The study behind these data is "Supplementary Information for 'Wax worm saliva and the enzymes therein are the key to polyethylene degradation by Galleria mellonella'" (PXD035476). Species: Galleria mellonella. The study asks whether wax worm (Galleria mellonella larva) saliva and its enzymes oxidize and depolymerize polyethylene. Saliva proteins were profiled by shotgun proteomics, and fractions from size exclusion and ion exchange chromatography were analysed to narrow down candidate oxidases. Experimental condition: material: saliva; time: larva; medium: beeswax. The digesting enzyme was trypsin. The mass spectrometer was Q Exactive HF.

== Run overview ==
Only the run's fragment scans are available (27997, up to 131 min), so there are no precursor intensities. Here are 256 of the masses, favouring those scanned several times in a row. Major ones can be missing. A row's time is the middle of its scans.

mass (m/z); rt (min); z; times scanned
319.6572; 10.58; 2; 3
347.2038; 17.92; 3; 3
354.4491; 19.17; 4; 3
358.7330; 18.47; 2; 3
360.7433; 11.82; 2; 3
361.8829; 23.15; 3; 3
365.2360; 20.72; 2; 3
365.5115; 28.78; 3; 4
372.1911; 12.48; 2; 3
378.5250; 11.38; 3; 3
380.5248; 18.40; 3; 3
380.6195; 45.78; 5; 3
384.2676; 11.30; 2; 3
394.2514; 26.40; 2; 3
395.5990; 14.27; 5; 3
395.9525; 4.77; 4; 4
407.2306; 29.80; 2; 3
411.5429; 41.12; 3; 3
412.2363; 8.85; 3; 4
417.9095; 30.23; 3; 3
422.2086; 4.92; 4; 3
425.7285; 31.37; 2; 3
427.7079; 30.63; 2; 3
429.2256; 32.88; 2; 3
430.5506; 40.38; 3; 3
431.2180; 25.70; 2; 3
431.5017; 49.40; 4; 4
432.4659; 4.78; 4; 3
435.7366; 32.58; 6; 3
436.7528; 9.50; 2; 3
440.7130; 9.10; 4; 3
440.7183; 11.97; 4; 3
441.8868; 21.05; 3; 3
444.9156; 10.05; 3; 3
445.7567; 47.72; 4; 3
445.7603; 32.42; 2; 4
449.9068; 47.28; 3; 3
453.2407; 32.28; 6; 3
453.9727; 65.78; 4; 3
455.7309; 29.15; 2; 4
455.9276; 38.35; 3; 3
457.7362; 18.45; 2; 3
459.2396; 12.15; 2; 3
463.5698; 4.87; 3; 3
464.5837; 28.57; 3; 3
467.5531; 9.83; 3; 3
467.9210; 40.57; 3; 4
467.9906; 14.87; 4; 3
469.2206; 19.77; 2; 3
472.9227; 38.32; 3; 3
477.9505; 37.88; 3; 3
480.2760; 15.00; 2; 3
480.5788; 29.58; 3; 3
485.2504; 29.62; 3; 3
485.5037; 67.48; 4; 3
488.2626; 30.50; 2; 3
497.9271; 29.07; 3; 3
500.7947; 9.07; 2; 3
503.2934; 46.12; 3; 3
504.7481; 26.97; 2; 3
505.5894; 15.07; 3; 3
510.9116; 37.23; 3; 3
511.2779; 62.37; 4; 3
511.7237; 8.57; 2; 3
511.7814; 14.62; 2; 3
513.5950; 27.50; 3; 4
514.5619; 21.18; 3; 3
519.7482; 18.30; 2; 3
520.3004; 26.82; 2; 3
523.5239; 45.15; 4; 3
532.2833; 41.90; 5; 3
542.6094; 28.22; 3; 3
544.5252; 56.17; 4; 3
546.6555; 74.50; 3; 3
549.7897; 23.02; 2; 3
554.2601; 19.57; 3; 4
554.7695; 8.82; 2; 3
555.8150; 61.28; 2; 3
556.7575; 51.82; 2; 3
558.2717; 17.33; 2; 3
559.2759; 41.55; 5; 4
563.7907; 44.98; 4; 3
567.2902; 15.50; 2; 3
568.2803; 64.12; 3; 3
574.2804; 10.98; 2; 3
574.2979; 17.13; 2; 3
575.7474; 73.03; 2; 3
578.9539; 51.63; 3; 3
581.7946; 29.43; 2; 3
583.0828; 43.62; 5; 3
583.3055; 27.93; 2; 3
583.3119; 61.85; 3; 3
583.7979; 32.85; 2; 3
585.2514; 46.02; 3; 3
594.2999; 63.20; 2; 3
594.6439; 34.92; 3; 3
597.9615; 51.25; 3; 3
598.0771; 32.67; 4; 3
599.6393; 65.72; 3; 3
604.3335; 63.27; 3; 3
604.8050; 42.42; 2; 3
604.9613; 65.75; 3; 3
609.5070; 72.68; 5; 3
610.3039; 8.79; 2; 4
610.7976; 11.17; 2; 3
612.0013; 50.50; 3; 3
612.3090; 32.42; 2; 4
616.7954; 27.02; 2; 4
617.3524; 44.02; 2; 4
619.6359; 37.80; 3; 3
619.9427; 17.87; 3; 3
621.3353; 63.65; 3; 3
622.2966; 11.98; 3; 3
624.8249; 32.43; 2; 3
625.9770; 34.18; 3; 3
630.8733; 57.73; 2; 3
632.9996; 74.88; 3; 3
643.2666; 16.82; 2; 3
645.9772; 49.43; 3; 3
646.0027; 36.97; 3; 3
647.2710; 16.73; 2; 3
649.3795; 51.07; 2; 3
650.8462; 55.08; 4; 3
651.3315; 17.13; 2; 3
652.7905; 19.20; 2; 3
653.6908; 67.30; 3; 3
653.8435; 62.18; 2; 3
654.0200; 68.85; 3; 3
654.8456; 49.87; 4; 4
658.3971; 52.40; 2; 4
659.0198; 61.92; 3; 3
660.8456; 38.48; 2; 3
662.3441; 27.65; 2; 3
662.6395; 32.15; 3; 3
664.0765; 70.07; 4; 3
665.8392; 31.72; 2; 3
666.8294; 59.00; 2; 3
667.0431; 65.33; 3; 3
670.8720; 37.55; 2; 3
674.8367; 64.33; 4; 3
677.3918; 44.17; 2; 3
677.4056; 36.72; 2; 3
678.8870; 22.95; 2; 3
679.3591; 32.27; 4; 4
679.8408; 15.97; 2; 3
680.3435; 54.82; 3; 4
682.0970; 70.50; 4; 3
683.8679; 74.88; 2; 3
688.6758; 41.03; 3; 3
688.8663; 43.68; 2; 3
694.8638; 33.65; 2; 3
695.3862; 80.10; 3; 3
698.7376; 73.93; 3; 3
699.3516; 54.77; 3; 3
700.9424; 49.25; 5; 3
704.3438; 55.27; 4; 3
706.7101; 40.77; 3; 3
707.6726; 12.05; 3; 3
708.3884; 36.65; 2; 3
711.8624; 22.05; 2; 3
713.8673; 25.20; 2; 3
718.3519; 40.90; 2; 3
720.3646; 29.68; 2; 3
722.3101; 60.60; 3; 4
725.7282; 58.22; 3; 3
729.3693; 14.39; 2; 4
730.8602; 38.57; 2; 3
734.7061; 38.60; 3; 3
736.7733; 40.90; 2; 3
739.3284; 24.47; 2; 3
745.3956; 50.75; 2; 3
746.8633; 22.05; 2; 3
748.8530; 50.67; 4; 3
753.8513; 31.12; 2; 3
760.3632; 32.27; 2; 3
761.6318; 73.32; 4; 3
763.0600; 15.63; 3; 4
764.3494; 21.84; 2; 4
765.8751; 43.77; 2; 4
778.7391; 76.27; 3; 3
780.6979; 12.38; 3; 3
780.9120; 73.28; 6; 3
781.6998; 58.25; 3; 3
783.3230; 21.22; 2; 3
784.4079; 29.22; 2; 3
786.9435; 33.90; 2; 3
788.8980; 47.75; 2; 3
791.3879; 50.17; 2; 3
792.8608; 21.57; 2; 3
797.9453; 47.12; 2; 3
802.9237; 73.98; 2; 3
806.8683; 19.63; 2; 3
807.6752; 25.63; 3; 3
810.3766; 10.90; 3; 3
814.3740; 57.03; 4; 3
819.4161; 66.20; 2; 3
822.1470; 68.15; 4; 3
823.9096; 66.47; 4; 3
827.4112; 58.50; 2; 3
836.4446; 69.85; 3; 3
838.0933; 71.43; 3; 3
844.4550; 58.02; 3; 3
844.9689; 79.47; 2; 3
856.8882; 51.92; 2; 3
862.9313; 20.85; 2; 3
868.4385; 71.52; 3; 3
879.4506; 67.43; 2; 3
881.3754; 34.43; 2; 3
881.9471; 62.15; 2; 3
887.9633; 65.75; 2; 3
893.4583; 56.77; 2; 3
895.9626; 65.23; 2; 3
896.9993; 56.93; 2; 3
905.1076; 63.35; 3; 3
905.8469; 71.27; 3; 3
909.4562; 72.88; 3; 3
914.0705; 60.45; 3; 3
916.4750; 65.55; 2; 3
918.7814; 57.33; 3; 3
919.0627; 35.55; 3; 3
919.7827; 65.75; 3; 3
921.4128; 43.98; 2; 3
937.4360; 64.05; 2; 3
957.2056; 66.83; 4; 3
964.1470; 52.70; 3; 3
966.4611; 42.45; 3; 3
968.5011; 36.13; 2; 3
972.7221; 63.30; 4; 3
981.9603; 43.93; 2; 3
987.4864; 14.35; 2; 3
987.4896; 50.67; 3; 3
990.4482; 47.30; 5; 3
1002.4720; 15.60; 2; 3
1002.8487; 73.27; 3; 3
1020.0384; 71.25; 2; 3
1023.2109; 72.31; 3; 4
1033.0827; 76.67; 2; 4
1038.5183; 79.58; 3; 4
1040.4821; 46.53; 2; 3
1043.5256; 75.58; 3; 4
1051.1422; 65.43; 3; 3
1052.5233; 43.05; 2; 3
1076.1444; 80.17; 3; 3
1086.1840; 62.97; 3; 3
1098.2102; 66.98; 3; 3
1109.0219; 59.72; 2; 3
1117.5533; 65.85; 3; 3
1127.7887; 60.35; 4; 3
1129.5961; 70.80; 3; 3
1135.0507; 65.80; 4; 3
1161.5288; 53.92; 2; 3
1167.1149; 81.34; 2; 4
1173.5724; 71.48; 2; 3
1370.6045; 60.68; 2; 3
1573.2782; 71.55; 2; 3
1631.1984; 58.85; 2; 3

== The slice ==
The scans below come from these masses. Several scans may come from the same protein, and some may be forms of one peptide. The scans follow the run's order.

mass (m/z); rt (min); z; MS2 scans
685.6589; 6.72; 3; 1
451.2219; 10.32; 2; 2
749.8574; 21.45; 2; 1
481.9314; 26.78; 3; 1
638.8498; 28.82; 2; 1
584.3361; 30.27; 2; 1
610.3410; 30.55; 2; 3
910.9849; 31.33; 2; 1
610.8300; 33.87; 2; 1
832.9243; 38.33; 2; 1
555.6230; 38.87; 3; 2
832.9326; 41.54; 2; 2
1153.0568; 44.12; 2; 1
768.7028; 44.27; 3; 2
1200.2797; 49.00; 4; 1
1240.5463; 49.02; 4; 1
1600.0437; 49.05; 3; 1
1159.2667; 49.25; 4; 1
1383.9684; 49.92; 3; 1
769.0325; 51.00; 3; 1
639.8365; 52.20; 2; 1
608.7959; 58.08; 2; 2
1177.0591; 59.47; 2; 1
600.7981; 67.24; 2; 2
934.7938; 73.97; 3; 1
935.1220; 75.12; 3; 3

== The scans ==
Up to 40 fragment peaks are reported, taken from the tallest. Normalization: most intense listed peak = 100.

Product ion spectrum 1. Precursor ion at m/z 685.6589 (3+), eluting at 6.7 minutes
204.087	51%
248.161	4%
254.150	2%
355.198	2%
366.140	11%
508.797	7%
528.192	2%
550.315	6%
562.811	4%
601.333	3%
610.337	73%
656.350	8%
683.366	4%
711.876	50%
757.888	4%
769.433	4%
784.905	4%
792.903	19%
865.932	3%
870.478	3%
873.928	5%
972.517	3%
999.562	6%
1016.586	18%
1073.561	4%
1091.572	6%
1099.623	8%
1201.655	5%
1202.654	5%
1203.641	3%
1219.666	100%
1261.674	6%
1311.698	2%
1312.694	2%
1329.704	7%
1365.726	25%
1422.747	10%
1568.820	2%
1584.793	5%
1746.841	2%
Peak labels:
204.087 → ox HexNAc
248.161 → y2
366.140 → ox HexHexNAc
508.797 → Y0^2
528.192 → ox Hex2HexNAc
610.337 → Y1^2
656.350 → b6
683.366 → Y1+Fuc^2
711.876 → Y2^2
769.433 → b7
784.905 → Y2+Fuc^2
792.903 → Y3^2
870.478 → b8
873.928 → Y4^2
1016.586 → Y0
1219.666 → Y1
1365.726 → Y1+Fuc
1422.747 → Y2
1568.820 → Y2+Fuc
1584.793 → Y3
1746.841 → Y4
Candidates:
* SANRLN(HexNAc2Hex3Fuc1)ITK (good)

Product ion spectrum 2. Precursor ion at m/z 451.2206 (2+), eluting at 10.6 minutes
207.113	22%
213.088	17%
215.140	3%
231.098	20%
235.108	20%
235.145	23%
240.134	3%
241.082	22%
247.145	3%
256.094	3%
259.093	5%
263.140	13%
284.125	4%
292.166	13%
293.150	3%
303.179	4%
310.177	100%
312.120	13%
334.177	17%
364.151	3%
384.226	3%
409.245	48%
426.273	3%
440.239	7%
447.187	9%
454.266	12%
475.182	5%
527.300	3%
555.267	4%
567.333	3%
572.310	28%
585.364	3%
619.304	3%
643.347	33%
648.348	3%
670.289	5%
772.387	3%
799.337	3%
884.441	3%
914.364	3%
Peak labels:
207.113 → int AY-CO
231.098 → a2
235.108 → int AY
235.145 → int YV-CO
241.082 → b2-H2O
259.093 → b2
263.140 → int YV
292.166 → y2-H2O
293.150 → y2-NH3
310.177 → y2
312.120 → b3-H2O
334.177 → int AYV
364.151 → int EAY
409.245 → y3
475.182 → b4-H2O
572.310 → y4
643.347 → y5
772.387 → y6
Candidates:
* EEAYVYK (firm)

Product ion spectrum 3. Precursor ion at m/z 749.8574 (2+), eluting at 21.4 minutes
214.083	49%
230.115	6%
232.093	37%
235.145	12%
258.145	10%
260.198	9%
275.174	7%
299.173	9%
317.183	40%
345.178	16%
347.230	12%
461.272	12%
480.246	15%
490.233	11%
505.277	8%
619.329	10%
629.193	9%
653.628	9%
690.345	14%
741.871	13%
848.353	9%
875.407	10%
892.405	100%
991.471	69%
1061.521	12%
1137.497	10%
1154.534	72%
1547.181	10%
Peak labels:
214.083 → b3-H2O
232.093 → b3
258.145 → int SGL
260.198 → y2
317.183 → a4
345.178 → b4
347.230 → y3
461.272 → y4
490.233 → b5-H2O
690.345 → y6
892.405 → y8
991.471 → y9
1154.534 → y10
Candidates:
* SSGLYVSDNDNSIK (firm)

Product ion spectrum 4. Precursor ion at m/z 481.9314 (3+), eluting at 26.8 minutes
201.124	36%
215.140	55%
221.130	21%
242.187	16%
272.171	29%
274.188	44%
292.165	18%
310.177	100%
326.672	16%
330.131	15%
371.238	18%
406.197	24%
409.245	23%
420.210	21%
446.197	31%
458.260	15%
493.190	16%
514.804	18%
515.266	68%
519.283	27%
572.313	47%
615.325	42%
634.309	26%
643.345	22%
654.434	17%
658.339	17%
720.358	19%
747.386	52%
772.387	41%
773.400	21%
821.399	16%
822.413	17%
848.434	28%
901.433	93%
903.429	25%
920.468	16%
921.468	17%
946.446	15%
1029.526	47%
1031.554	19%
Relative to scan 2, the neutral mass is about 542.35 Da heavier. The peaks in common include scan 2's y2, y3, y4, y5 and y6.
Peak labels:
201.124 → int IS
215.140 → b2
242.187 → int LK
292.165 → y2-H2O
310.177 → y2
330.131 → int EEA
409.245 → y3
458.260 → int SLKE
493.190 → int EEAY
515.266 → y8^2
572.313 → y4
615.325 → y10^2
643.345 → y5
772.387 → y6
901.433 → y7
1029.526 → y8
Candidates:
* TISLKEEAYVYK (firm)

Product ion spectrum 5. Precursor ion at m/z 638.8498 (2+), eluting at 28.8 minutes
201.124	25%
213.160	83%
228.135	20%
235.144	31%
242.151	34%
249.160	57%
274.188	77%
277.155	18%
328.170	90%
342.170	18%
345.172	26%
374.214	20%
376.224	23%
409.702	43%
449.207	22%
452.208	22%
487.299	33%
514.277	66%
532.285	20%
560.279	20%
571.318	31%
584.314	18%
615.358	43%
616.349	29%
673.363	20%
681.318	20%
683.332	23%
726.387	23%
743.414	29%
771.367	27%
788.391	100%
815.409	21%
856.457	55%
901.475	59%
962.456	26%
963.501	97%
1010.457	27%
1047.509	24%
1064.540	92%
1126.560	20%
Peak labels:
213.160 → b2
376.224 → b3
560.279 → y4
673.363 → y5
771.367 → y6-NH3
788.391 → y6
901.475 → y7
1047.509 → y8-NH3
1064.540 → y8
Candidates:
* IVYLDLNNQK(cam) (speculative)

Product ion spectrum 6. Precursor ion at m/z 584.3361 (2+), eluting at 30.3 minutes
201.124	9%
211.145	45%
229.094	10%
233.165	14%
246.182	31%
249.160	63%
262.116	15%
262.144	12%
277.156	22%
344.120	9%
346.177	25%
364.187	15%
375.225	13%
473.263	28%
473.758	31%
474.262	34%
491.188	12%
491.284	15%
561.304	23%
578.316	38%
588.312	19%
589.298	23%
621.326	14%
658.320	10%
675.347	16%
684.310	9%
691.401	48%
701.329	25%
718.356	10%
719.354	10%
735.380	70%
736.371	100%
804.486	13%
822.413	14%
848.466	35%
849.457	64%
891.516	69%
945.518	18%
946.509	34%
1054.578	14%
Peak labels:
246.182 → y2
249.160 → a2
277.156 → b2
346.177 → b3-H2O
364.187 → b3
474.262 → y5-NH3
491.284 → y5
578.316 → y6
691.401 → y7
804.486 → y8
891.516 → y9
1054.578 → y10
Candidates:
* IYSIISGTSVK (firm)

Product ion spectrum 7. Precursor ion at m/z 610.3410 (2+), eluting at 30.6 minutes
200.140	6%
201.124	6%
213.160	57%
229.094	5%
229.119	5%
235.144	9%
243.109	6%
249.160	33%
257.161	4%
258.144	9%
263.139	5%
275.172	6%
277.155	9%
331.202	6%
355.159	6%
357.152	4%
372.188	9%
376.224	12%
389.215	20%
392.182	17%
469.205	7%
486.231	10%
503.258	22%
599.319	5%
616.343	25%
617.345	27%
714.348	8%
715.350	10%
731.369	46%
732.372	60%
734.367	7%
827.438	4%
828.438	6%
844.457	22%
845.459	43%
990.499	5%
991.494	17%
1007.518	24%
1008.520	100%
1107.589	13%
Peak labels:
201.124 → int LD-CO
213.160 → b2
229.094 → int NN
229.119 → int LD
235.144 → int VY-CO
243.109 → int NQ
249.160 → int YL-CO
257.161 → y2-H2O
258.144 → y2-NH3
263.139 → int VY
275.172 → y2
277.155 → int YL
357.152 → int NNQ
372.188 → y3-NH3
376.224 → b3
389.215 → y3
392.182 → int YLD
486.231 → y4-NH3
503.258 → y4
599.319 → y5-NH3
616.343 → y5
714.348 → y6-NH3
731.369 → y6
844.457 → y7
990.499 → y8-NH3
1007.518 → y8
Candidates:
* IVYLDLNNQK (firm)

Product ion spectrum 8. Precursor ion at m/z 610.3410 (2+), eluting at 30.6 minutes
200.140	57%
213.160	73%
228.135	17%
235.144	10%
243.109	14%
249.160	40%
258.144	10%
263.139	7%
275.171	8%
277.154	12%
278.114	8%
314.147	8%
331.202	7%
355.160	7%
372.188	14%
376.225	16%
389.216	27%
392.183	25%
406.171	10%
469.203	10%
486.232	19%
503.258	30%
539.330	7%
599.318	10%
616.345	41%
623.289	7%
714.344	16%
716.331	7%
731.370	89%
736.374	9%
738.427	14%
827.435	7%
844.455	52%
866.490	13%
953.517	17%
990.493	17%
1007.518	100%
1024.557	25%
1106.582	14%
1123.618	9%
Same precursor as scan 7 and at about the same time. The peaks in common include scan 7's b3, y2, y3, y4, y5, y6, y7 and y8.
Peak labels:
213.160 → b2
235.144 → int VY-CO
243.109 → int NQ
249.160 → int YL-CO
258.144 → y2-NH3
263.139 → int VY
275.171 → y2
277.154 → int YL
372.188 → y3-NH3
376.225 → b3
389.216 → y3
392.183 → int YLD
486.232 → y4-NH3
503.258 → y4
599.318 → y5-NH3
616.345 → y5
714.344 → y6-NH3
731.370 → y6
827.435 → y7-NH3
844.455 → y7
990.493 → y8-NH3
1007.518 → y8
1106.582 → y9
Candidates:
* IVYLDLNNQK (firm)
Another precursor seems to contribute: NIYNQAVASGAGAAHIAAK (3+, m/z 609.66): b2 228.135, y5 539.330, y8 738.427, y10 866.490, y11 953.517, y12 1024.557, y13 1123.618

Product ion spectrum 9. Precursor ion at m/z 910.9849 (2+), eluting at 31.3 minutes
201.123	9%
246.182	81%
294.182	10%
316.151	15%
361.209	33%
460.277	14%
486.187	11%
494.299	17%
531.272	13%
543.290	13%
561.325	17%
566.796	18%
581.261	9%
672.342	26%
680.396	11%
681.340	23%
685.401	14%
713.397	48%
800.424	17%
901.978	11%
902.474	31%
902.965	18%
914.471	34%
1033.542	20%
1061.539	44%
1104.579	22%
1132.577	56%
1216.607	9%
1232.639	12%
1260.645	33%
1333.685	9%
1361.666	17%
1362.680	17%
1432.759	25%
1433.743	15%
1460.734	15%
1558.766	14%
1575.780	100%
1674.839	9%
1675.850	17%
Peak labels:
201.123 → int VT
246.182 → y2
316.151 → int TVD
361.209 → y3
460.277 → y4
531.272 → b11^2
543.290 → b5
561.325 → y5
566.796 → b12^2
672.342 → b14-H2O^2
681.340 → b14^2
685.401 → a7
713.397 → b7
800.424 → b8
901.978 → prec-H2O^2
902.474 → prec-NH3^2
914.471 → b10
1033.542 → a11
1061.539 → b11
1104.579 → a12
1132.577 → b12
1232.639 → a13
1260.645 → b13
1362.680 → y14-NH3
1432.759 → a15
1460.734 → b15
1558.766 → b16-NH3
1575.780 → b16
1674.839 → b17
1675.850 → b17+i
Candidates:
* RGEVTGISGGFAQTVDVK (firm)

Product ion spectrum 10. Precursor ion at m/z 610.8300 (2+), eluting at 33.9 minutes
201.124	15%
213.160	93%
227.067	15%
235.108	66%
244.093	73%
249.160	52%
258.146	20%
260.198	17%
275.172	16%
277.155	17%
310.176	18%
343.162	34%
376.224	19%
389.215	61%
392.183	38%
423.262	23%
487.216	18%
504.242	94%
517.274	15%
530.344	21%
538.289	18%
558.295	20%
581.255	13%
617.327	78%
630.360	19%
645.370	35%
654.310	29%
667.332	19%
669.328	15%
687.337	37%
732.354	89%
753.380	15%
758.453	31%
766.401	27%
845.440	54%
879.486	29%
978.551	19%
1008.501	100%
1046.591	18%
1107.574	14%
Against scan 7, the neutral mass is about 0.98 Da heavier. Recurring here: that scan's b2, b3, y2 and y3. Moved by the same mass: scan 7's y4 to 504.242, y5 to 617.327, y6 to 732.354, y7 to 845.440, y8 to 1008.501.
Peak labels:
213.160 → b2
249.160 → int YL-CO
258.146 → y2-NH3
275.172 → y2
277.155 → int YL
343.162 → int LN(deam)N
376.224 → b3
389.215 → y3
392.183 → int YLD
487.216 → y4-NH3
504.242 → y4
617.327 → y5
732.354 → y6
845.440 → y7
1008.501 → y8
1107.574 → y9
Candidates:
* IVYLDLN(deam)NQK (good)
* IVYLDLNN(deam)QK (speculative)
Same sequence; the site is what is uncertain.

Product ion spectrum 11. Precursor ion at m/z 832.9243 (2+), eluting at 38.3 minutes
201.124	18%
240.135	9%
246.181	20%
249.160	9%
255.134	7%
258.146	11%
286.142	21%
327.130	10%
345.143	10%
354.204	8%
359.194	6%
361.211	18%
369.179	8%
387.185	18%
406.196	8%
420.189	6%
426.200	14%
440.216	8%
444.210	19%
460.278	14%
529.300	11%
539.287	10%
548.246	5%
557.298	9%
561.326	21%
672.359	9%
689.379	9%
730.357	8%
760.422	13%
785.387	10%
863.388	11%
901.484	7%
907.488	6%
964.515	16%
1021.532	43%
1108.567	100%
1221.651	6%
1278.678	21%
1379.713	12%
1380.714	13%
Compared with scan 9, the neutral mass is about 156.12 Da lighter. Recurring here: scan 9's y2, y3, y4 and y5.
Peak labels:
201.124 → int VT
246.181 → y2
258.146 → a3
286.142 → b3
359.194 → a4
361.211 → y3
369.179 → b4-H2O
387.185 → b4
426.200 → b5-H2O
444.210 → b5
460.278 → y4
529.300 → a6
539.287 → b6-H2O
557.298 → b6
561.326 → y5
672.359 → y6-NH3
689.379 → y6
760.422 → y7
907.488 → y8
964.515 → y9
1021.532 → y10
1108.567 → y11
1221.651 → y12
1278.678 → y13
1379.713 → y14
1380.714 → y14+i
Candidates:
* GEVTGISGGFAQTVDVK (good)

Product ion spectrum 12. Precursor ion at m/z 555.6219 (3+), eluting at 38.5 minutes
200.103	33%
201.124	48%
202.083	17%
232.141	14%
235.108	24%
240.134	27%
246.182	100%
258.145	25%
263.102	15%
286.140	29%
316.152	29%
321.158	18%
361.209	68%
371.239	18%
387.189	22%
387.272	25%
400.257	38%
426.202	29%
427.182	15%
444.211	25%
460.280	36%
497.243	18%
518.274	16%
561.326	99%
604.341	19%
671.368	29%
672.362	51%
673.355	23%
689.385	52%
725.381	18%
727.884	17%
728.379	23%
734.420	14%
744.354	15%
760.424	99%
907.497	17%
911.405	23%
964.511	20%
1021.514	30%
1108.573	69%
The same neutral mass as scan 11, in a different charge state and at about the same time. Recurring here: scan 11's y3, y4, y5, y6, y7, y8, y9 and y11.
Peak labels:
200.103 → int AQ
201.124 → int VT
202.083 → int SGG
246.182 → y2
258.145 → a3
286.140 → b3
316.152 → int TVD
361.209 → y3
387.189 → b4
426.202 → b5-H2O
444.211 → b5
460.280 → y4
561.326 → y5
671.368 → y6-H2O
672.362 → y6-NH3
689.385 → y6
760.424 → y7
907.497 → y8
964.511 → y9
1108.573 → y11
Candidates:
* GEVTGISGGFAQTVDVK (firm)

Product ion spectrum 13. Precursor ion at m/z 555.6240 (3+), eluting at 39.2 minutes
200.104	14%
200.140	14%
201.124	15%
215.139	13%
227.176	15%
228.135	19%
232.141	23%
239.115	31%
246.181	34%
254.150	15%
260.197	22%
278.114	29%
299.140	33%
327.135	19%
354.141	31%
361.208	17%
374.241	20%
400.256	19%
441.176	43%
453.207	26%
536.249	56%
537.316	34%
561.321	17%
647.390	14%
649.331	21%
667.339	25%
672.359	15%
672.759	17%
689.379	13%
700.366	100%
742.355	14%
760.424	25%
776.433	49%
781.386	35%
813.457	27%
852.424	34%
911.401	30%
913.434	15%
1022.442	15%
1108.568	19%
Same precursor as scan 12. Shared peaks include scan 12's y2, y3, y5, y6, y7 and y11.
Peak labels:
246.181 → y2
361.208 → y3
561.321 → y5
672.359 → y6-NH3
689.379 → y6
760.424 → y7
1108.568 → y11
Candidates:
* GEVTGISGGFAQTVDVK (good)

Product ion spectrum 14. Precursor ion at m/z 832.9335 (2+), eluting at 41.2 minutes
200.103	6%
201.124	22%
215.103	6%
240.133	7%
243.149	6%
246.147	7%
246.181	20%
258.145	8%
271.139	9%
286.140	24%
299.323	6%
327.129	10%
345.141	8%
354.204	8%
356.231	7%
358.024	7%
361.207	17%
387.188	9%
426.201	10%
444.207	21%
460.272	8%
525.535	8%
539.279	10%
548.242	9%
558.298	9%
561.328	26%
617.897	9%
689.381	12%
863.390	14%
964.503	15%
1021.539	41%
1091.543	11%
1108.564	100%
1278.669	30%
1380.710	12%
Same neutral mass as scan 13, in a different charge state, but 2 min later. Recurring here: that scan's y2, y3, y5, y6 and y11.
Peak labels:
200.103 → int AQ
201.124 → int VT
215.103 → int VD
246.181 → y2
258.145 → a3
286.140 → b3
361.207 → y3
387.188 → b4
426.201 → b5-H2O
444.207 → b5
460.272 → y4
539.279 → b6-H2O
561.328 → y5
689.381 → y6
964.503 → y9
1021.539 → y10
1091.543 → y11-NH3
1108.564 → y11
1278.669 → y13
Candidates:
* GEVTGISGGFAQTVDVK (firm)

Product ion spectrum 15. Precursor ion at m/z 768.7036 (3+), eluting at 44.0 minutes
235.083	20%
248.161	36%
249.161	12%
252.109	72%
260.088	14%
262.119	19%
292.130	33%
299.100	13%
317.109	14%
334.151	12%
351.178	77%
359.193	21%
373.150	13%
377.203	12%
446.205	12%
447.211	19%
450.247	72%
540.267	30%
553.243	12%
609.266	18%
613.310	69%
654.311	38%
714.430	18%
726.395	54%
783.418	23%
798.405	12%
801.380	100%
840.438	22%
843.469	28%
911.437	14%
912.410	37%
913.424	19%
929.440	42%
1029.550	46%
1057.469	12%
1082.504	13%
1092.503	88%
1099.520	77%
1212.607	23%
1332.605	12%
Peak labels:
235.083 → b2-NH3
248.161 → y2
252.109 → b2
260.088 → int GSD
262.119 → int FN
292.130 → int YQ
317.109 → int GGSD
334.151 → b3-NH3
351.178 → b3
359.193 → y3-H2O
377.203 → y3
450.247 → b4
540.267 → y4
553.243 → int YQFN
613.310 → b5
654.311 → y5
726.395 → b6
783.418 → b7
801.380 → y6
840.438 → b8
912.410 → y7-NH3
929.440 → y7
1092.503 → y8
1099.520 → b11
1212.607 → b12
Candidates:
* NHVVYLGGSDGIYQFNYETK (firm)

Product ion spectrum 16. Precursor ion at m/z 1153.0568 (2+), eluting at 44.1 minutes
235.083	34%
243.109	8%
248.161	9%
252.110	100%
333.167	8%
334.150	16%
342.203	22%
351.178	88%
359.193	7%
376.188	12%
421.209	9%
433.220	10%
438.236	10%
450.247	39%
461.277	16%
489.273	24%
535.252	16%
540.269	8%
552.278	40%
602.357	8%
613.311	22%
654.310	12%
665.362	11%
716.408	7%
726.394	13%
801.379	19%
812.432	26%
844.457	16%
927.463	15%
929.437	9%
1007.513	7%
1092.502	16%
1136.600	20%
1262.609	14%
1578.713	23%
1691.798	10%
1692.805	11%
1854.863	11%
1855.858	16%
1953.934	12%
Peak labels:
235.083 → b2-NH3
248.161 → y2
252.110 → b2
333.167 → b3-H2O
334.150 → b3-NH3
351.178 → b3
359.193 → y3-H2O
433.220 → b4-NH3
450.247 → b4
540.269 → y4
613.311 → b5
654.310 → y5
726.394 → b6
801.379 → y6
927.463 → b9
929.437 → y7
1092.502 → y8
1262.609 → y10
1578.713 → y14
1691.798 → y15
1692.805 → y15+i
1854.863 → y16
1855.858 → y16+i
1953.934 → y17
Candidates:
* NHVVYLGGSDGIYQFNYETK isolated at M+1 (firm)

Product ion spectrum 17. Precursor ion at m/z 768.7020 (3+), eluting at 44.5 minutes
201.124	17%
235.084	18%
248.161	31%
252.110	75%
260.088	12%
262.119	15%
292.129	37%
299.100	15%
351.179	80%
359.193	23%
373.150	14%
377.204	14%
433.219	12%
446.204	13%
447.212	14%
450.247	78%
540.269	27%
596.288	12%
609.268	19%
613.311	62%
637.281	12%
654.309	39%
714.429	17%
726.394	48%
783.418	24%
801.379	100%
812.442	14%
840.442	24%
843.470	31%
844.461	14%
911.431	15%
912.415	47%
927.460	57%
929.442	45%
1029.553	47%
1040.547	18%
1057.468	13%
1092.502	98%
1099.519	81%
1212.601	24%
Same precursor as scan 15. Recurring here: scan 15's b12, y2, y3, y4, y5, y6, y7 and y8.
Peak labels:
235.084 → b2-NH3
248.161 → y2
252.110 → b2
260.088 → int GSD
262.119 → int FN
292.129 → int YQ
351.179 → b3
359.193 → y3-H2O
377.204 → y3
433.219 → b4-NH3
450.247 → b4
540.269 → y4
596.288 → b5-NH3
613.311 → b5
637.281 → y5-NH3
654.309 → y5
726.394 → b6
783.418 → b7
801.379 → y6
812.442 → a8
840.442 → b8
911.431 → y7-H2O
912.415 → y7-NH3
929.442 → y7
1092.502 → y8
1099.519 → b11
1212.601 → b12
Candidates:
* NHVVYLGGSDGIYQFNYETK (firm)

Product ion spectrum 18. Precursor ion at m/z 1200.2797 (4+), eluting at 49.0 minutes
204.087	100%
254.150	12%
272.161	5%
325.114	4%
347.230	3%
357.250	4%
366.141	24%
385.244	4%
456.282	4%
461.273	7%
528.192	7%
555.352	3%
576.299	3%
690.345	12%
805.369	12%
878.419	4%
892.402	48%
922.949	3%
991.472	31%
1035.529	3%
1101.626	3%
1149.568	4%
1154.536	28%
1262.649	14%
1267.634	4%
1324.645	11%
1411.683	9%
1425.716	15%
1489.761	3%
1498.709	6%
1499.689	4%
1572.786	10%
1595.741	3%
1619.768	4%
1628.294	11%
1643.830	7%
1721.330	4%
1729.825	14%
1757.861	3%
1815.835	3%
Peak labels:
204.087 → ox HexNAc
254.150 → b3-H2O
272.161 → b3
347.230 → y3
357.250 → a4
366.141 → ox HexHexNAc
385.244 → b4
456.282 → b5
461.273 → y4
528.192 → ox Hex2HexNAc
555.352 → b6
576.299 → y5
690.345 → y6
805.369 → y7
892.402 → y8
922.949 → b17^2
991.472 → y9
1035.529 → b10
1149.568 → b11
1154.536 → y10
1262.649 → b12
1267.634 → y11
1324.645 → y12
1411.683 → y13
1425.716 → b13
1498.709 → y14
1572.786 → b14
1628.294 → Y0^2
1643.830 → b15
1729.825 → Y1^2
1757.861 → b16
Candidates:
* ASLIAVDNNHNIYFAN(HexNAc2Hex7)SSGLYVSDNDNSIK isolated at M+2 (good)

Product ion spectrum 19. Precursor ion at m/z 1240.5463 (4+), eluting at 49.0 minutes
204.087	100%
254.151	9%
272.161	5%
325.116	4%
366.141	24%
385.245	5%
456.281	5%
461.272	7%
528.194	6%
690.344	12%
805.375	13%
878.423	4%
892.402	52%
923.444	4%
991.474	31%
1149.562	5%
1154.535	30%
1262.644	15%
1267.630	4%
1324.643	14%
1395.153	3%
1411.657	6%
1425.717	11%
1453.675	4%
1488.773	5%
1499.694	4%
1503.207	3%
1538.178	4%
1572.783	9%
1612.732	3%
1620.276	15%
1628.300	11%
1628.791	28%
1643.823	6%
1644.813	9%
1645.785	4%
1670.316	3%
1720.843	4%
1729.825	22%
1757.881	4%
Peak labels:
204.087 → ox HexNAc
254.151 → b3-H2O
272.161 → b3
366.141 → ox HexHexNAc
385.245 → b4
456.281 → b5
461.272 → y4
528.194 → ox Hex2HexNAc
690.344 → y6
805.375 → y7
892.402 → y8
991.474 → y9
1149.562 → b11
1154.535 → y10
1262.644 → b12
1267.630 → y11
1324.643 → y12
1411.657 → y13
1425.717 → b13
1572.783 → b14
1612.732 → y15
1628.300 → Y0^2
1628.791 → Y0^2+i
1643.823 → b15
1644.813 → b15+i
1729.825 → Y1^2
1757.881 → b16
Candidates:
* ASLIAVDNNHNIYFAN(HexNAc2Hex8)SSGLYVSDNDNSIK isolated at M+1 (good)

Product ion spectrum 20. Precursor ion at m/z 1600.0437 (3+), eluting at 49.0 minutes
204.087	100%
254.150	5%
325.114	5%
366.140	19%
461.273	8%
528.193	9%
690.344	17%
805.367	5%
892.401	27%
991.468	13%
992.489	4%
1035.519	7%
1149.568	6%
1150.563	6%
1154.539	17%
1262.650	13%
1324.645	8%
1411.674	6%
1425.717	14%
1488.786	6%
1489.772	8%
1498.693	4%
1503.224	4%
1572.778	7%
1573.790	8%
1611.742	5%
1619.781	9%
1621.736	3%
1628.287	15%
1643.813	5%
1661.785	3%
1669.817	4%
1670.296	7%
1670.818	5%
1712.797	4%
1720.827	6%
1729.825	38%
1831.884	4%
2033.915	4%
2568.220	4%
Peak labels:
204.087 → ox HexNAc
254.150 → b3-H2O
366.140 → ox HexHexNAc
461.273 → y4
528.193 → ox Hex2HexNAc
690.344 → y6
805.367 → y7
892.401 → y8
991.468 → y9
1035.519 → b10
1149.568 → b11
1150.563 → b11+i
1154.539 → y10
1262.650 → b12
1324.645 → y12
1411.674 → y13
1425.717 → b13
1498.693 → y14
1572.778 → b14
1573.790 → b14+i
1628.287 → Y0^2
1643.813 → b15
1729.825 → Y1^2
Candidates:
* ASLIAVDNNHNIYFANSSGLYVSDNDNSIK, glycosylated (about 1541 Da of glycan, composition uncertain), taking the precursor as the M+2 isotope peak (good)

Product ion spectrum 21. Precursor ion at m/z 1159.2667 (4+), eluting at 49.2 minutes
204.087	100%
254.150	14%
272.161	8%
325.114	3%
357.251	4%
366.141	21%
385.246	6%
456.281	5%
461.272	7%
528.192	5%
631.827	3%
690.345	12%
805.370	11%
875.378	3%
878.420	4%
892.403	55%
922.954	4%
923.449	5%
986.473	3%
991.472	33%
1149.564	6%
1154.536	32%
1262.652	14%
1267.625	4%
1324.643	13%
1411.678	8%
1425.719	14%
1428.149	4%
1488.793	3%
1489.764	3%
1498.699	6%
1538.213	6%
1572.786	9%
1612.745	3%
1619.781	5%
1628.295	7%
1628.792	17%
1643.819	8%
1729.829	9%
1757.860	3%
Peak labels:
204.087 → ox HexNAc
254.150 → b3-H2O
272.161 → b3
357.251 → a4
366.141 → ox HexHexNAc
385.246 → b4
456.281 → b5
461.272 → y4
528.192 → ox Hex2HexNAc
631.827 → b12^2
690.345 → y6
805.370 → y7
875.378 → y8-NH3
892.403 → y8
922.954 → b17^2
923.449 → b17^2+i
986.473 → b19-NH3^2
991.472 → y9
1149.564 → b11
1154.536 → y10
1262.652 → b12
1267.625 → y11
1324.643 → y12
1411.678 → y13
1425.719 → b13
1498.699 → y14
1572.786 → b14
1612.745 → y15
1628.295 → Y0^2
1628.792 → Y0^2+i
1643.819 → b15
1729.829 → Y1^2
1757.860 → b16
Candidates:
* ASLIAVDNNHNIYFAN(HexNAc2Hex6)SSGLYVSDNDNSIK (good)

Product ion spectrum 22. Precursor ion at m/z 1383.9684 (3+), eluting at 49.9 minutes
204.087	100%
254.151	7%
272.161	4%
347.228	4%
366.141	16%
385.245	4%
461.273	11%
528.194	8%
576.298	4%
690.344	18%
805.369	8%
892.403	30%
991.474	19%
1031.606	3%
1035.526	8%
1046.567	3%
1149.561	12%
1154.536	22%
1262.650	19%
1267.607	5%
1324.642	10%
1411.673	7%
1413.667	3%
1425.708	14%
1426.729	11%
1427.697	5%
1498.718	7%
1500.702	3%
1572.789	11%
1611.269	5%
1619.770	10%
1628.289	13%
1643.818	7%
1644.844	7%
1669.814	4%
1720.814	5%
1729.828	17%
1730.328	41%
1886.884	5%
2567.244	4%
Peak labels:
204.087 → ox HexNAc
254.151 → b3-H2O
272.161 → b3
347.228 → y3
366.141 → ox HexHexNAc
385.245 → b4
461.273 → y4
528.194 → ox Hex2HexNAc
576.298 → y5
690.344 → y6
805.369 → y7
892.403 → y8
991.474 → y9
1035.526 → b10
1149.561 → b11
1154.536 → y10
1262.650 → b12
1267.607 → y11
1324.642 → y12
1411.673 → y13
1425.708 → b13
1498.718 → y14
1572.789 → b14
1628.289 → Y0^2
1643.818 → b15
1729.828 → Y1^2
1730.328 → Y1^2+i
Candidates:
* ASLIAVDNNHNIYFAN(HexNAc2Hex3)SSGLYVSDNDNSIK isolated at M+2 (good)

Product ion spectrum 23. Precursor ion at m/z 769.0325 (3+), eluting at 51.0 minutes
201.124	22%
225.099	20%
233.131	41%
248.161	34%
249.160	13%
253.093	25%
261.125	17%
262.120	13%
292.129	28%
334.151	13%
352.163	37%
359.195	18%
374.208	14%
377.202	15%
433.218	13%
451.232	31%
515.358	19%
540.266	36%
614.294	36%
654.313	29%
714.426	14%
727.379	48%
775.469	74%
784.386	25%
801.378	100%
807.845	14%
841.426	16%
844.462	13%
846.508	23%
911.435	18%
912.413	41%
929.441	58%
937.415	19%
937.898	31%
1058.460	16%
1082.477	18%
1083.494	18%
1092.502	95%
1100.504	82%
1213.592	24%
Relative to scan 15, the neutral mass is about 0.99 Da heavier. Recurring here: that scan's y2, y3, y4, y5, y6, y7 and y8. Shifted by that mass: that scan's b2 to 253.093, b3 to 352.163, b4 to 451.232, b5 to 614.294, b6 to 727.379.
Peak labels:
225.099 → a2
248.161 → y2
253.093 → b2
262.120 → y4-NH3^2
292.129 → int YQ
334.151 → b3-H2O
352.163 → b3
359.195 → y3-H2O
377.202 → y3
433.218 → b4-H2O
451.232 → b4
540.266 → y4
614.294 → b5
654.313 → y5
727.379 → b6
801.378 → y6
841.426 → b8
911.435 → b9-NH3
912.413 → y7-NH3
929.441 → y7
1092.502 → y8
1100.504 → b11
1213.592 → b12
Candidates:
* N(deam)HVVYLGGSDGIYQFNYETK (firm)

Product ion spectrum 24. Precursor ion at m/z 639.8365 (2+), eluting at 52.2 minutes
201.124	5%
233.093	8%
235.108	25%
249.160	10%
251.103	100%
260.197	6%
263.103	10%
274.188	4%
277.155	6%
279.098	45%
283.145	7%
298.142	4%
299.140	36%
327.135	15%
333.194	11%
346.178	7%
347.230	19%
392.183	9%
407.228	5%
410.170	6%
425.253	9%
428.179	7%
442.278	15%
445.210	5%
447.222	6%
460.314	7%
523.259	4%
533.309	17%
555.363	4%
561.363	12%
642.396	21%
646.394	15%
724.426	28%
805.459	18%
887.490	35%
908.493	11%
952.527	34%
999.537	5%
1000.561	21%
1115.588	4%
Peak labels:
201.124 → int IS
249.160 → int YL-CO
251.103 → a2
260.197 → y2
277.155 → int YL
279.098 → b2
347.230 → y3
392.183 → b3
460.314 → y4
561.363 → y5
724.426 → y6
887.490 → y7
Candidates:
* DYLYYTISLK (firm)
Another precursor seems to contribute: YYFYSLPGIR (2+, m/z 639.83): b2 327.135, y4 442.278, y5 555.363, y6 642.396, y7 805.459, y8 952.527, y9 1115.588

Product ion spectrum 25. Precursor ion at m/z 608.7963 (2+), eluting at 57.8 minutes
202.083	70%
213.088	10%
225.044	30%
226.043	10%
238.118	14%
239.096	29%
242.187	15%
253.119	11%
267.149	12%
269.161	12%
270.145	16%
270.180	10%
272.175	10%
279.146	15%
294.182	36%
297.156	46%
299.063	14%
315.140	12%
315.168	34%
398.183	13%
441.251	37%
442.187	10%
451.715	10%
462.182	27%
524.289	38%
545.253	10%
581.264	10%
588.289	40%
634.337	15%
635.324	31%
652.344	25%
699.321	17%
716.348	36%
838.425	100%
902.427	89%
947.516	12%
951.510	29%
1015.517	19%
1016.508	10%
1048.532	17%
Peak labels:
202.083 → b2
294.182 → y2
297.156 → b3-H2O
315.168 → b3
441.251 → y3
451.715 → y6^2
462.182 → int WQM(ox)
524.289 → y4-CH4SO
588.289 → y4
652.344 → y5-CH4SO
699.321 → y5-NH3
716.348 → y5
838.425 → y6-CH4SO
902.427 → y6
951.510 → y7-CH4SO
1015.517 → y7
Candidates:
* NSIWQM(ox)FFK (firm)

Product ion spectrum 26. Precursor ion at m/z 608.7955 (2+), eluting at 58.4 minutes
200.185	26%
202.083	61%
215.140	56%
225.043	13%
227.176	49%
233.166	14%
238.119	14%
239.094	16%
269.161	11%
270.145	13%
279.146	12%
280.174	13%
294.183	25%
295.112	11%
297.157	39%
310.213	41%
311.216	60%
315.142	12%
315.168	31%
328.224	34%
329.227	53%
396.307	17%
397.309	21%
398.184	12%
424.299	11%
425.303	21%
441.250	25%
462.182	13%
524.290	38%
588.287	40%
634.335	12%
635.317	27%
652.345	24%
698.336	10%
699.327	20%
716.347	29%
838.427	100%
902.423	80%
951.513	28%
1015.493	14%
The same precursor as scan 25. Recurring here: that scan's b2, b3, y2, y3, y4, y5 and y6.
Peak labels:
202.083 → b2
294.183 → y2
297.157 → b3-H2O
315.168 → b3
441.250 → y3
462.182 → int WQM(ox)
524.290 → y4-CH4SO
588.287 → y4
652.345 → y5-CH4SO
699.327 → y5-NH3
716.347 → y5
838.427 → y6-CH4SO
902.423 → y6
951.513 → y7-CH4SO
Candidates:
* NSIWQM(ox)FFK (firm)

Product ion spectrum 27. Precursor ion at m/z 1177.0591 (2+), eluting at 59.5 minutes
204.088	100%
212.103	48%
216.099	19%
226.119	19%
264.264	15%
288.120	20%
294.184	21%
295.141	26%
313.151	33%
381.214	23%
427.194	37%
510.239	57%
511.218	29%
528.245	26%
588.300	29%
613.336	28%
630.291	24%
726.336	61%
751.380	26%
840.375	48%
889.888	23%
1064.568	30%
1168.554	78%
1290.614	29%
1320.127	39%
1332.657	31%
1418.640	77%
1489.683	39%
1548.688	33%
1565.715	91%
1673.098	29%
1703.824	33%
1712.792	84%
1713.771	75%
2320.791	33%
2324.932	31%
Peak labels:
212.103 → b2
216.099 → int NT
294.184 → y2
295.141 → b3-H2O
313.151 → b3
381.214 → y3
427.194 → b4
510.239 → b5-H2O
511.218 → b5-NH3
528.245 → b5
726.336 → y6
840.375 → y7
1168.554 → y10
1418.640 → y12
1548.688 → y13-NH3
1565.715 → y13
1712.792 → y14
Candidates:
* PNTNTLFFSYSLQNSEESFK (firm)

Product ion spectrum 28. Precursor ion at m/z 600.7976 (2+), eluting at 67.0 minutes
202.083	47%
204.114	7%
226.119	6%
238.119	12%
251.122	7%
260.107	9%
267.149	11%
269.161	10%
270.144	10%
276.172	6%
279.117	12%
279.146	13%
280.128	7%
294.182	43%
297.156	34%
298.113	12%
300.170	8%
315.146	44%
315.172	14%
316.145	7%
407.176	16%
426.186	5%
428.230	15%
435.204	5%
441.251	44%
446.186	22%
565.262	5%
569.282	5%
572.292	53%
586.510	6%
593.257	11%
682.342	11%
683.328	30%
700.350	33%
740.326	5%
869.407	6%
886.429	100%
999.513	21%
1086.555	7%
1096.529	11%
Against scan 26, the neutral mass is about 16.00 Da lighter. Recurring here: scan 26's b2, y2 and y3. Moved by the same mass: that scan's y4 to 572.292, y5 to 700.350, y6 to 886.429.
Peak labels:
202.083 → b2
251.122 → int MF-CO
260.107 → int QM
276.172 → y2-H2O
279.117 → int MF
294.182 → y2
297.156 → b3-H2O
300.170 → int IW
315.146 → int WQ
407.176 → int QMF
426.186 → int MFF
428.230 → int IWQ
435.204 → y6-NH3^2
441.251 → y3
446.186 → int WQM
572.292 → y4
593.257 → int WQMF
683.328 → y5-NH3
700.350 → y5
869.407 → y6-NH3
886.429 → y6
999.513 → y7
1086.555 → y8
Candidates:
* NSIWQMFFK (firm)

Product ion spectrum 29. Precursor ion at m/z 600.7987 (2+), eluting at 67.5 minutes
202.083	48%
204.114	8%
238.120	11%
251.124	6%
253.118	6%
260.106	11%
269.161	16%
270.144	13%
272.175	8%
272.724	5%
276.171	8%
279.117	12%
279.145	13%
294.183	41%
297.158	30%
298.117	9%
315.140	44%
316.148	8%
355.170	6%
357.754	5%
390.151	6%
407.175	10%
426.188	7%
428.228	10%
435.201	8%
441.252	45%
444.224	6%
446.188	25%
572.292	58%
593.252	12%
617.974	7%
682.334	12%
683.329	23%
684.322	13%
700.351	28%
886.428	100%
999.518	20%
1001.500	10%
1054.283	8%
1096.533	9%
The same precursor as scan 28. Recurring here: scan 28's b2, y2, y3, y4, y5, y6 and y7.
Peak labels:
202.083 → b2
251.124 → int MF-CO
260.106 → int QM
276.171 → y2-H2O
279.117 → int MF
294.183 → y2
297.158 → b3-H2O
407.175 → int QMF
426.188 → int MFF
428.228 → int IWQ
441.252 → y3
446.188 → int WQM
572.292 → y4
593.252 → int WQMF
683.329 → y5-NH3
700.351 → y5
886.428 → y6
999.518 → y7
Candidates:
* NSIWQMFFK (firm)

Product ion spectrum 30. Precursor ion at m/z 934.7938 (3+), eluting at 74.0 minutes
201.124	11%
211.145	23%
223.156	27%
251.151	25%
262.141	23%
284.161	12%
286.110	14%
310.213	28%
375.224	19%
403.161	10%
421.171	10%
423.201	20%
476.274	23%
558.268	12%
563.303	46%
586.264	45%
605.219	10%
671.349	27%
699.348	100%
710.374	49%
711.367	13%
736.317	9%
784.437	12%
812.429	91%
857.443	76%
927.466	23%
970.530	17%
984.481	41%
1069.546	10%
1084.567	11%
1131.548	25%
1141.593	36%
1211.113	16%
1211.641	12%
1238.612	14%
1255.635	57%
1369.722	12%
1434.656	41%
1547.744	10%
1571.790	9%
Peak labels:
223.156 → a2
251.151 → b2
262.141 → y2
375.224 → y3
421.171 → int N(deam)GFT
423.201 → b4
476.274 → y4
558.268 → a5
563.303 → y5
586.264 → b5
671.349 → a6
699.348 → b6
710.374 → y6
784.437 → a7
812.429 → b7
857.443 → y7
927.466 → b8
970.530 → y8
984.481 → b9
1084.567 → y9
1131.548 → b10
1141.593 → y10
1238.612 → y11-NH3
1255.635 → y11
1434.656 → b13
1547.744 → b14
Candidates:
* HIGDYIIN(deam)GFTSDINGNIFFSTLDK (firm)

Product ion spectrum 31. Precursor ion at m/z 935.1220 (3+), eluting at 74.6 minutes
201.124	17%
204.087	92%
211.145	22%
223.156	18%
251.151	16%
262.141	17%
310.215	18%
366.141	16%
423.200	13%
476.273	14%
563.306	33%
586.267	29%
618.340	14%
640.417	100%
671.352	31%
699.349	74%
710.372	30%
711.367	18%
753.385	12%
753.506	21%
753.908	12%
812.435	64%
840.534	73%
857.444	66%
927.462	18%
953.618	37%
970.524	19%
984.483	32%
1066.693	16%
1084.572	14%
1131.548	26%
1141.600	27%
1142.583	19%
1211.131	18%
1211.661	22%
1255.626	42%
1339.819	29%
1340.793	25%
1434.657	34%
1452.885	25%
Relative to scan 30, this peptide measures about 0.98 Da heavier. The peaks in common include that scan's y2, y4, y5, y6, y7, y8, y9 and y10.
Peak labels:
223.156 → a2
251.151 → b2
262.141 → y2
423.200 → b4
476.273 → y4
563.306 → y5
586.267 → b5
671.352 → a6
699.349 → b6
710.372 → y6
812.435 → b7
857.444 → y7
927.462 → b8
970.524 → y8
984.483 → b9
1084.572 → y9
1131.548 → b10
1141.600 → y10
1434.657 → b13
Candidates:
* HIGDYIIN(deam)GFTSDIN(deam)GNIFFSTLDK (tentative)
* HIGDYIIN(deam)GFTSDINGNIFFSTLDK isolated at M+1 (tentative)
Deamidation and a 13C precursor both add about 1 Da.

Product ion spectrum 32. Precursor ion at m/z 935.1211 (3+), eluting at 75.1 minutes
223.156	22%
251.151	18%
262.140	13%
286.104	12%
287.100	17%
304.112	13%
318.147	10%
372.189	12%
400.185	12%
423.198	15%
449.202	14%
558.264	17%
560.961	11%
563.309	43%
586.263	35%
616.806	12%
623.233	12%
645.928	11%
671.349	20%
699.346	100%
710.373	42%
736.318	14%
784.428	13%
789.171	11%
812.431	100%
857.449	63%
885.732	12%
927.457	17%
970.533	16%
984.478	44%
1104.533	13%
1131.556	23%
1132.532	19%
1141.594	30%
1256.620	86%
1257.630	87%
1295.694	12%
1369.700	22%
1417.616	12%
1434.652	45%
Relative to scan 30, this peptide measures about 0.98 Da heavier. Recurring here: that scan's b10, b13, y2, y5, y6, y7, y8 and y10. Shifted by that mass: that scan's y11 to 1256.620.
Peak labels:
223.156 → a2
251.151 → b2
262.140 → y2
286.104 → int TSD-H2O
287.100 → int N(deam)GN
304.112 → int TSD
400.185 → int IN(deam)GN
423.198 → b4
449.202 → int IGDY
558.264 → a5
563.309 → y5
586.263 → b5
616.806 → b11^2
671.349 → a6
699.346 → b6
710.373 → y6
812.431 → b7
857.449 → y7
927.457 → b8
970.533 → y8
984.478 → b9
1131.556 → b10
1141.594 → y10
1256.620 → y11
1257.630 → y11+i
1369.700 → y12
1417.616 → b13-NH3
1434.652 → b13
Candidates:
* HIGDYIIN(deam)GFTSDIN(deam)GNIFFSTLDK (firm)

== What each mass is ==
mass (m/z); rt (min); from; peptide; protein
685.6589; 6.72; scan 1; SANRLN(HexNAc2Hex3Fuc1)ITK; Ommochrome-binding protein-like (A0A6J1WT18)
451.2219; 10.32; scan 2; EEAYVYK; Ommochrome-binding protein-like (A0A6J1WT18)
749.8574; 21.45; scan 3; SSGLYVSDNDNSIK; Ommochrome-binding protein-like (A0A6J1WT18)
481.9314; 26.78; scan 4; TISLKEEAYVYK; Ommochrome-binding protein-like (A0A6J1WT18)
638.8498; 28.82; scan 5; IVYLDLNNQK(cam) (only a guess); Ommochrome-binding protein-like (A0A6J1WT18), if the peptide is right
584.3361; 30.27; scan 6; IYSIISGTSVK; Ommochrome-binding protein-like (A0A6J1WT18)
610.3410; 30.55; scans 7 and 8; IVYLDLNNQK; Ommochrome-binding protein-like (A0A6J1WT18)
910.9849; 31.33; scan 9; RGEVTGISGGFAQTVDVK; Ommochrome-binding protein-like (A0A6J1WT18)
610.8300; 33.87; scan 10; IVYLDLN(deam)NQK (site uncertain); Ommochrome-binding protein-like (A0A6J1WT18)
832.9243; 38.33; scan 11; GEVTGISGGFAQTVDVK; Ommochrome-binding protein-like (A0A6J1WT18)
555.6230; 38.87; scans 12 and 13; GEVTGISGGFAQTVDVK; Ommochrome-binding protein-like (A0A6J1WT18)
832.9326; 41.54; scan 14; GEVTGISGGFAQTVDVK; Ommochrome-binding protein-like (A0A6J1WT18)
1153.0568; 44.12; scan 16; NHVVYLGGSDGIYQFNYETK isolated at M+1; Ommochrome-binding protein-like (A0A6J1WT18)
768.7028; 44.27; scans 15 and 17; NHVVYLGGSDGIYQFNYETK; Ommochrome-binding protein-like (A0A6J1WT18)
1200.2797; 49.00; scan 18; ASLIAVDNNHNIYFAN(HexNAc2Hex7)SSGLYVSDNDNSIK isolated at M+2; Ommochrome-binding protein-like (A0A6J1WT18)
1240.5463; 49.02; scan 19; ASLIAVDNNHNIYFAN(HexNAc2Hex8)SSGLYVSDNDNSIK isolated at M+1; Ommochrome-binding protein-like (A0A6J1WT18)
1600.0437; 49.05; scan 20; ASLIAVDNNHNIYFANSSGLYVSDNDNSIK with an N-glycan of about 1541 Da, composition not settled, taking the precursor as the M+2 isotope peak; Ommochrome-binding protein-like (A0A6J1WT18)
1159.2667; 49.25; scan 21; ASLIAVDNNHNIYFAN(HexNAc2Hex6)SSGLYVSDNDNSIK; Ommochrome-binding protein-like (A0A6J1WT18)
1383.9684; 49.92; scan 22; ASLIAVDNNHNIYFAN(HexNAc2Hex3)SSGLYVSDNDNSIK isolated at M+2; Ommochrome-binding protein-like (A0A6J1WT18)
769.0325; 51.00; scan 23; N(deam)HVVYLGGSDGIYQFNYETK; Ommochrome-binding protein-like (A0A6J1WT18)
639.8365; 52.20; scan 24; DYLYYTISLK; Ommochrome-binding protein-like (A0A6J1WT18)
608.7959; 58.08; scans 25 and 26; NSIWQM(ox)FFK; Ommochrome-binding protein-like (A0A6J1WT18)
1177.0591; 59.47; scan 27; PNTNTLFFSYSLQNSEESFK; Ommochrome-binding protein-like (A0A6J1WT18)
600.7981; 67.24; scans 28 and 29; NSIWQMFFK; Ommochrome-binding protein-like (A0A6J1WT18)
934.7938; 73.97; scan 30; HIGDYIIN(deam)GFTSDINGNIFFSTLDK; Ommochrome-binding protein-like (A0A6J1WT18)
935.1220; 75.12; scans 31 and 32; HIGDYIIN(deam)GFTSDIN(deam)GNIFFSTLDK; Ommochrome-binding protein-like (A0A6J1WT18)

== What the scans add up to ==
- Scans 1, 2, 3, 4, 6, 7, 8, 9, 10, 11, 12, 13, 14, 15, 16, 17, 18, 19, 20, 21, 22, 23, 24, 25, 26, 27, 28, 29, 30, 31 and 32: 14 peptides of Ommochrome-binding protein-like (LOC113515377, A0A6J1WT18). These scans cover residues 48-150 and 165-230 of its 268 residues. Scan 5 may belong here too.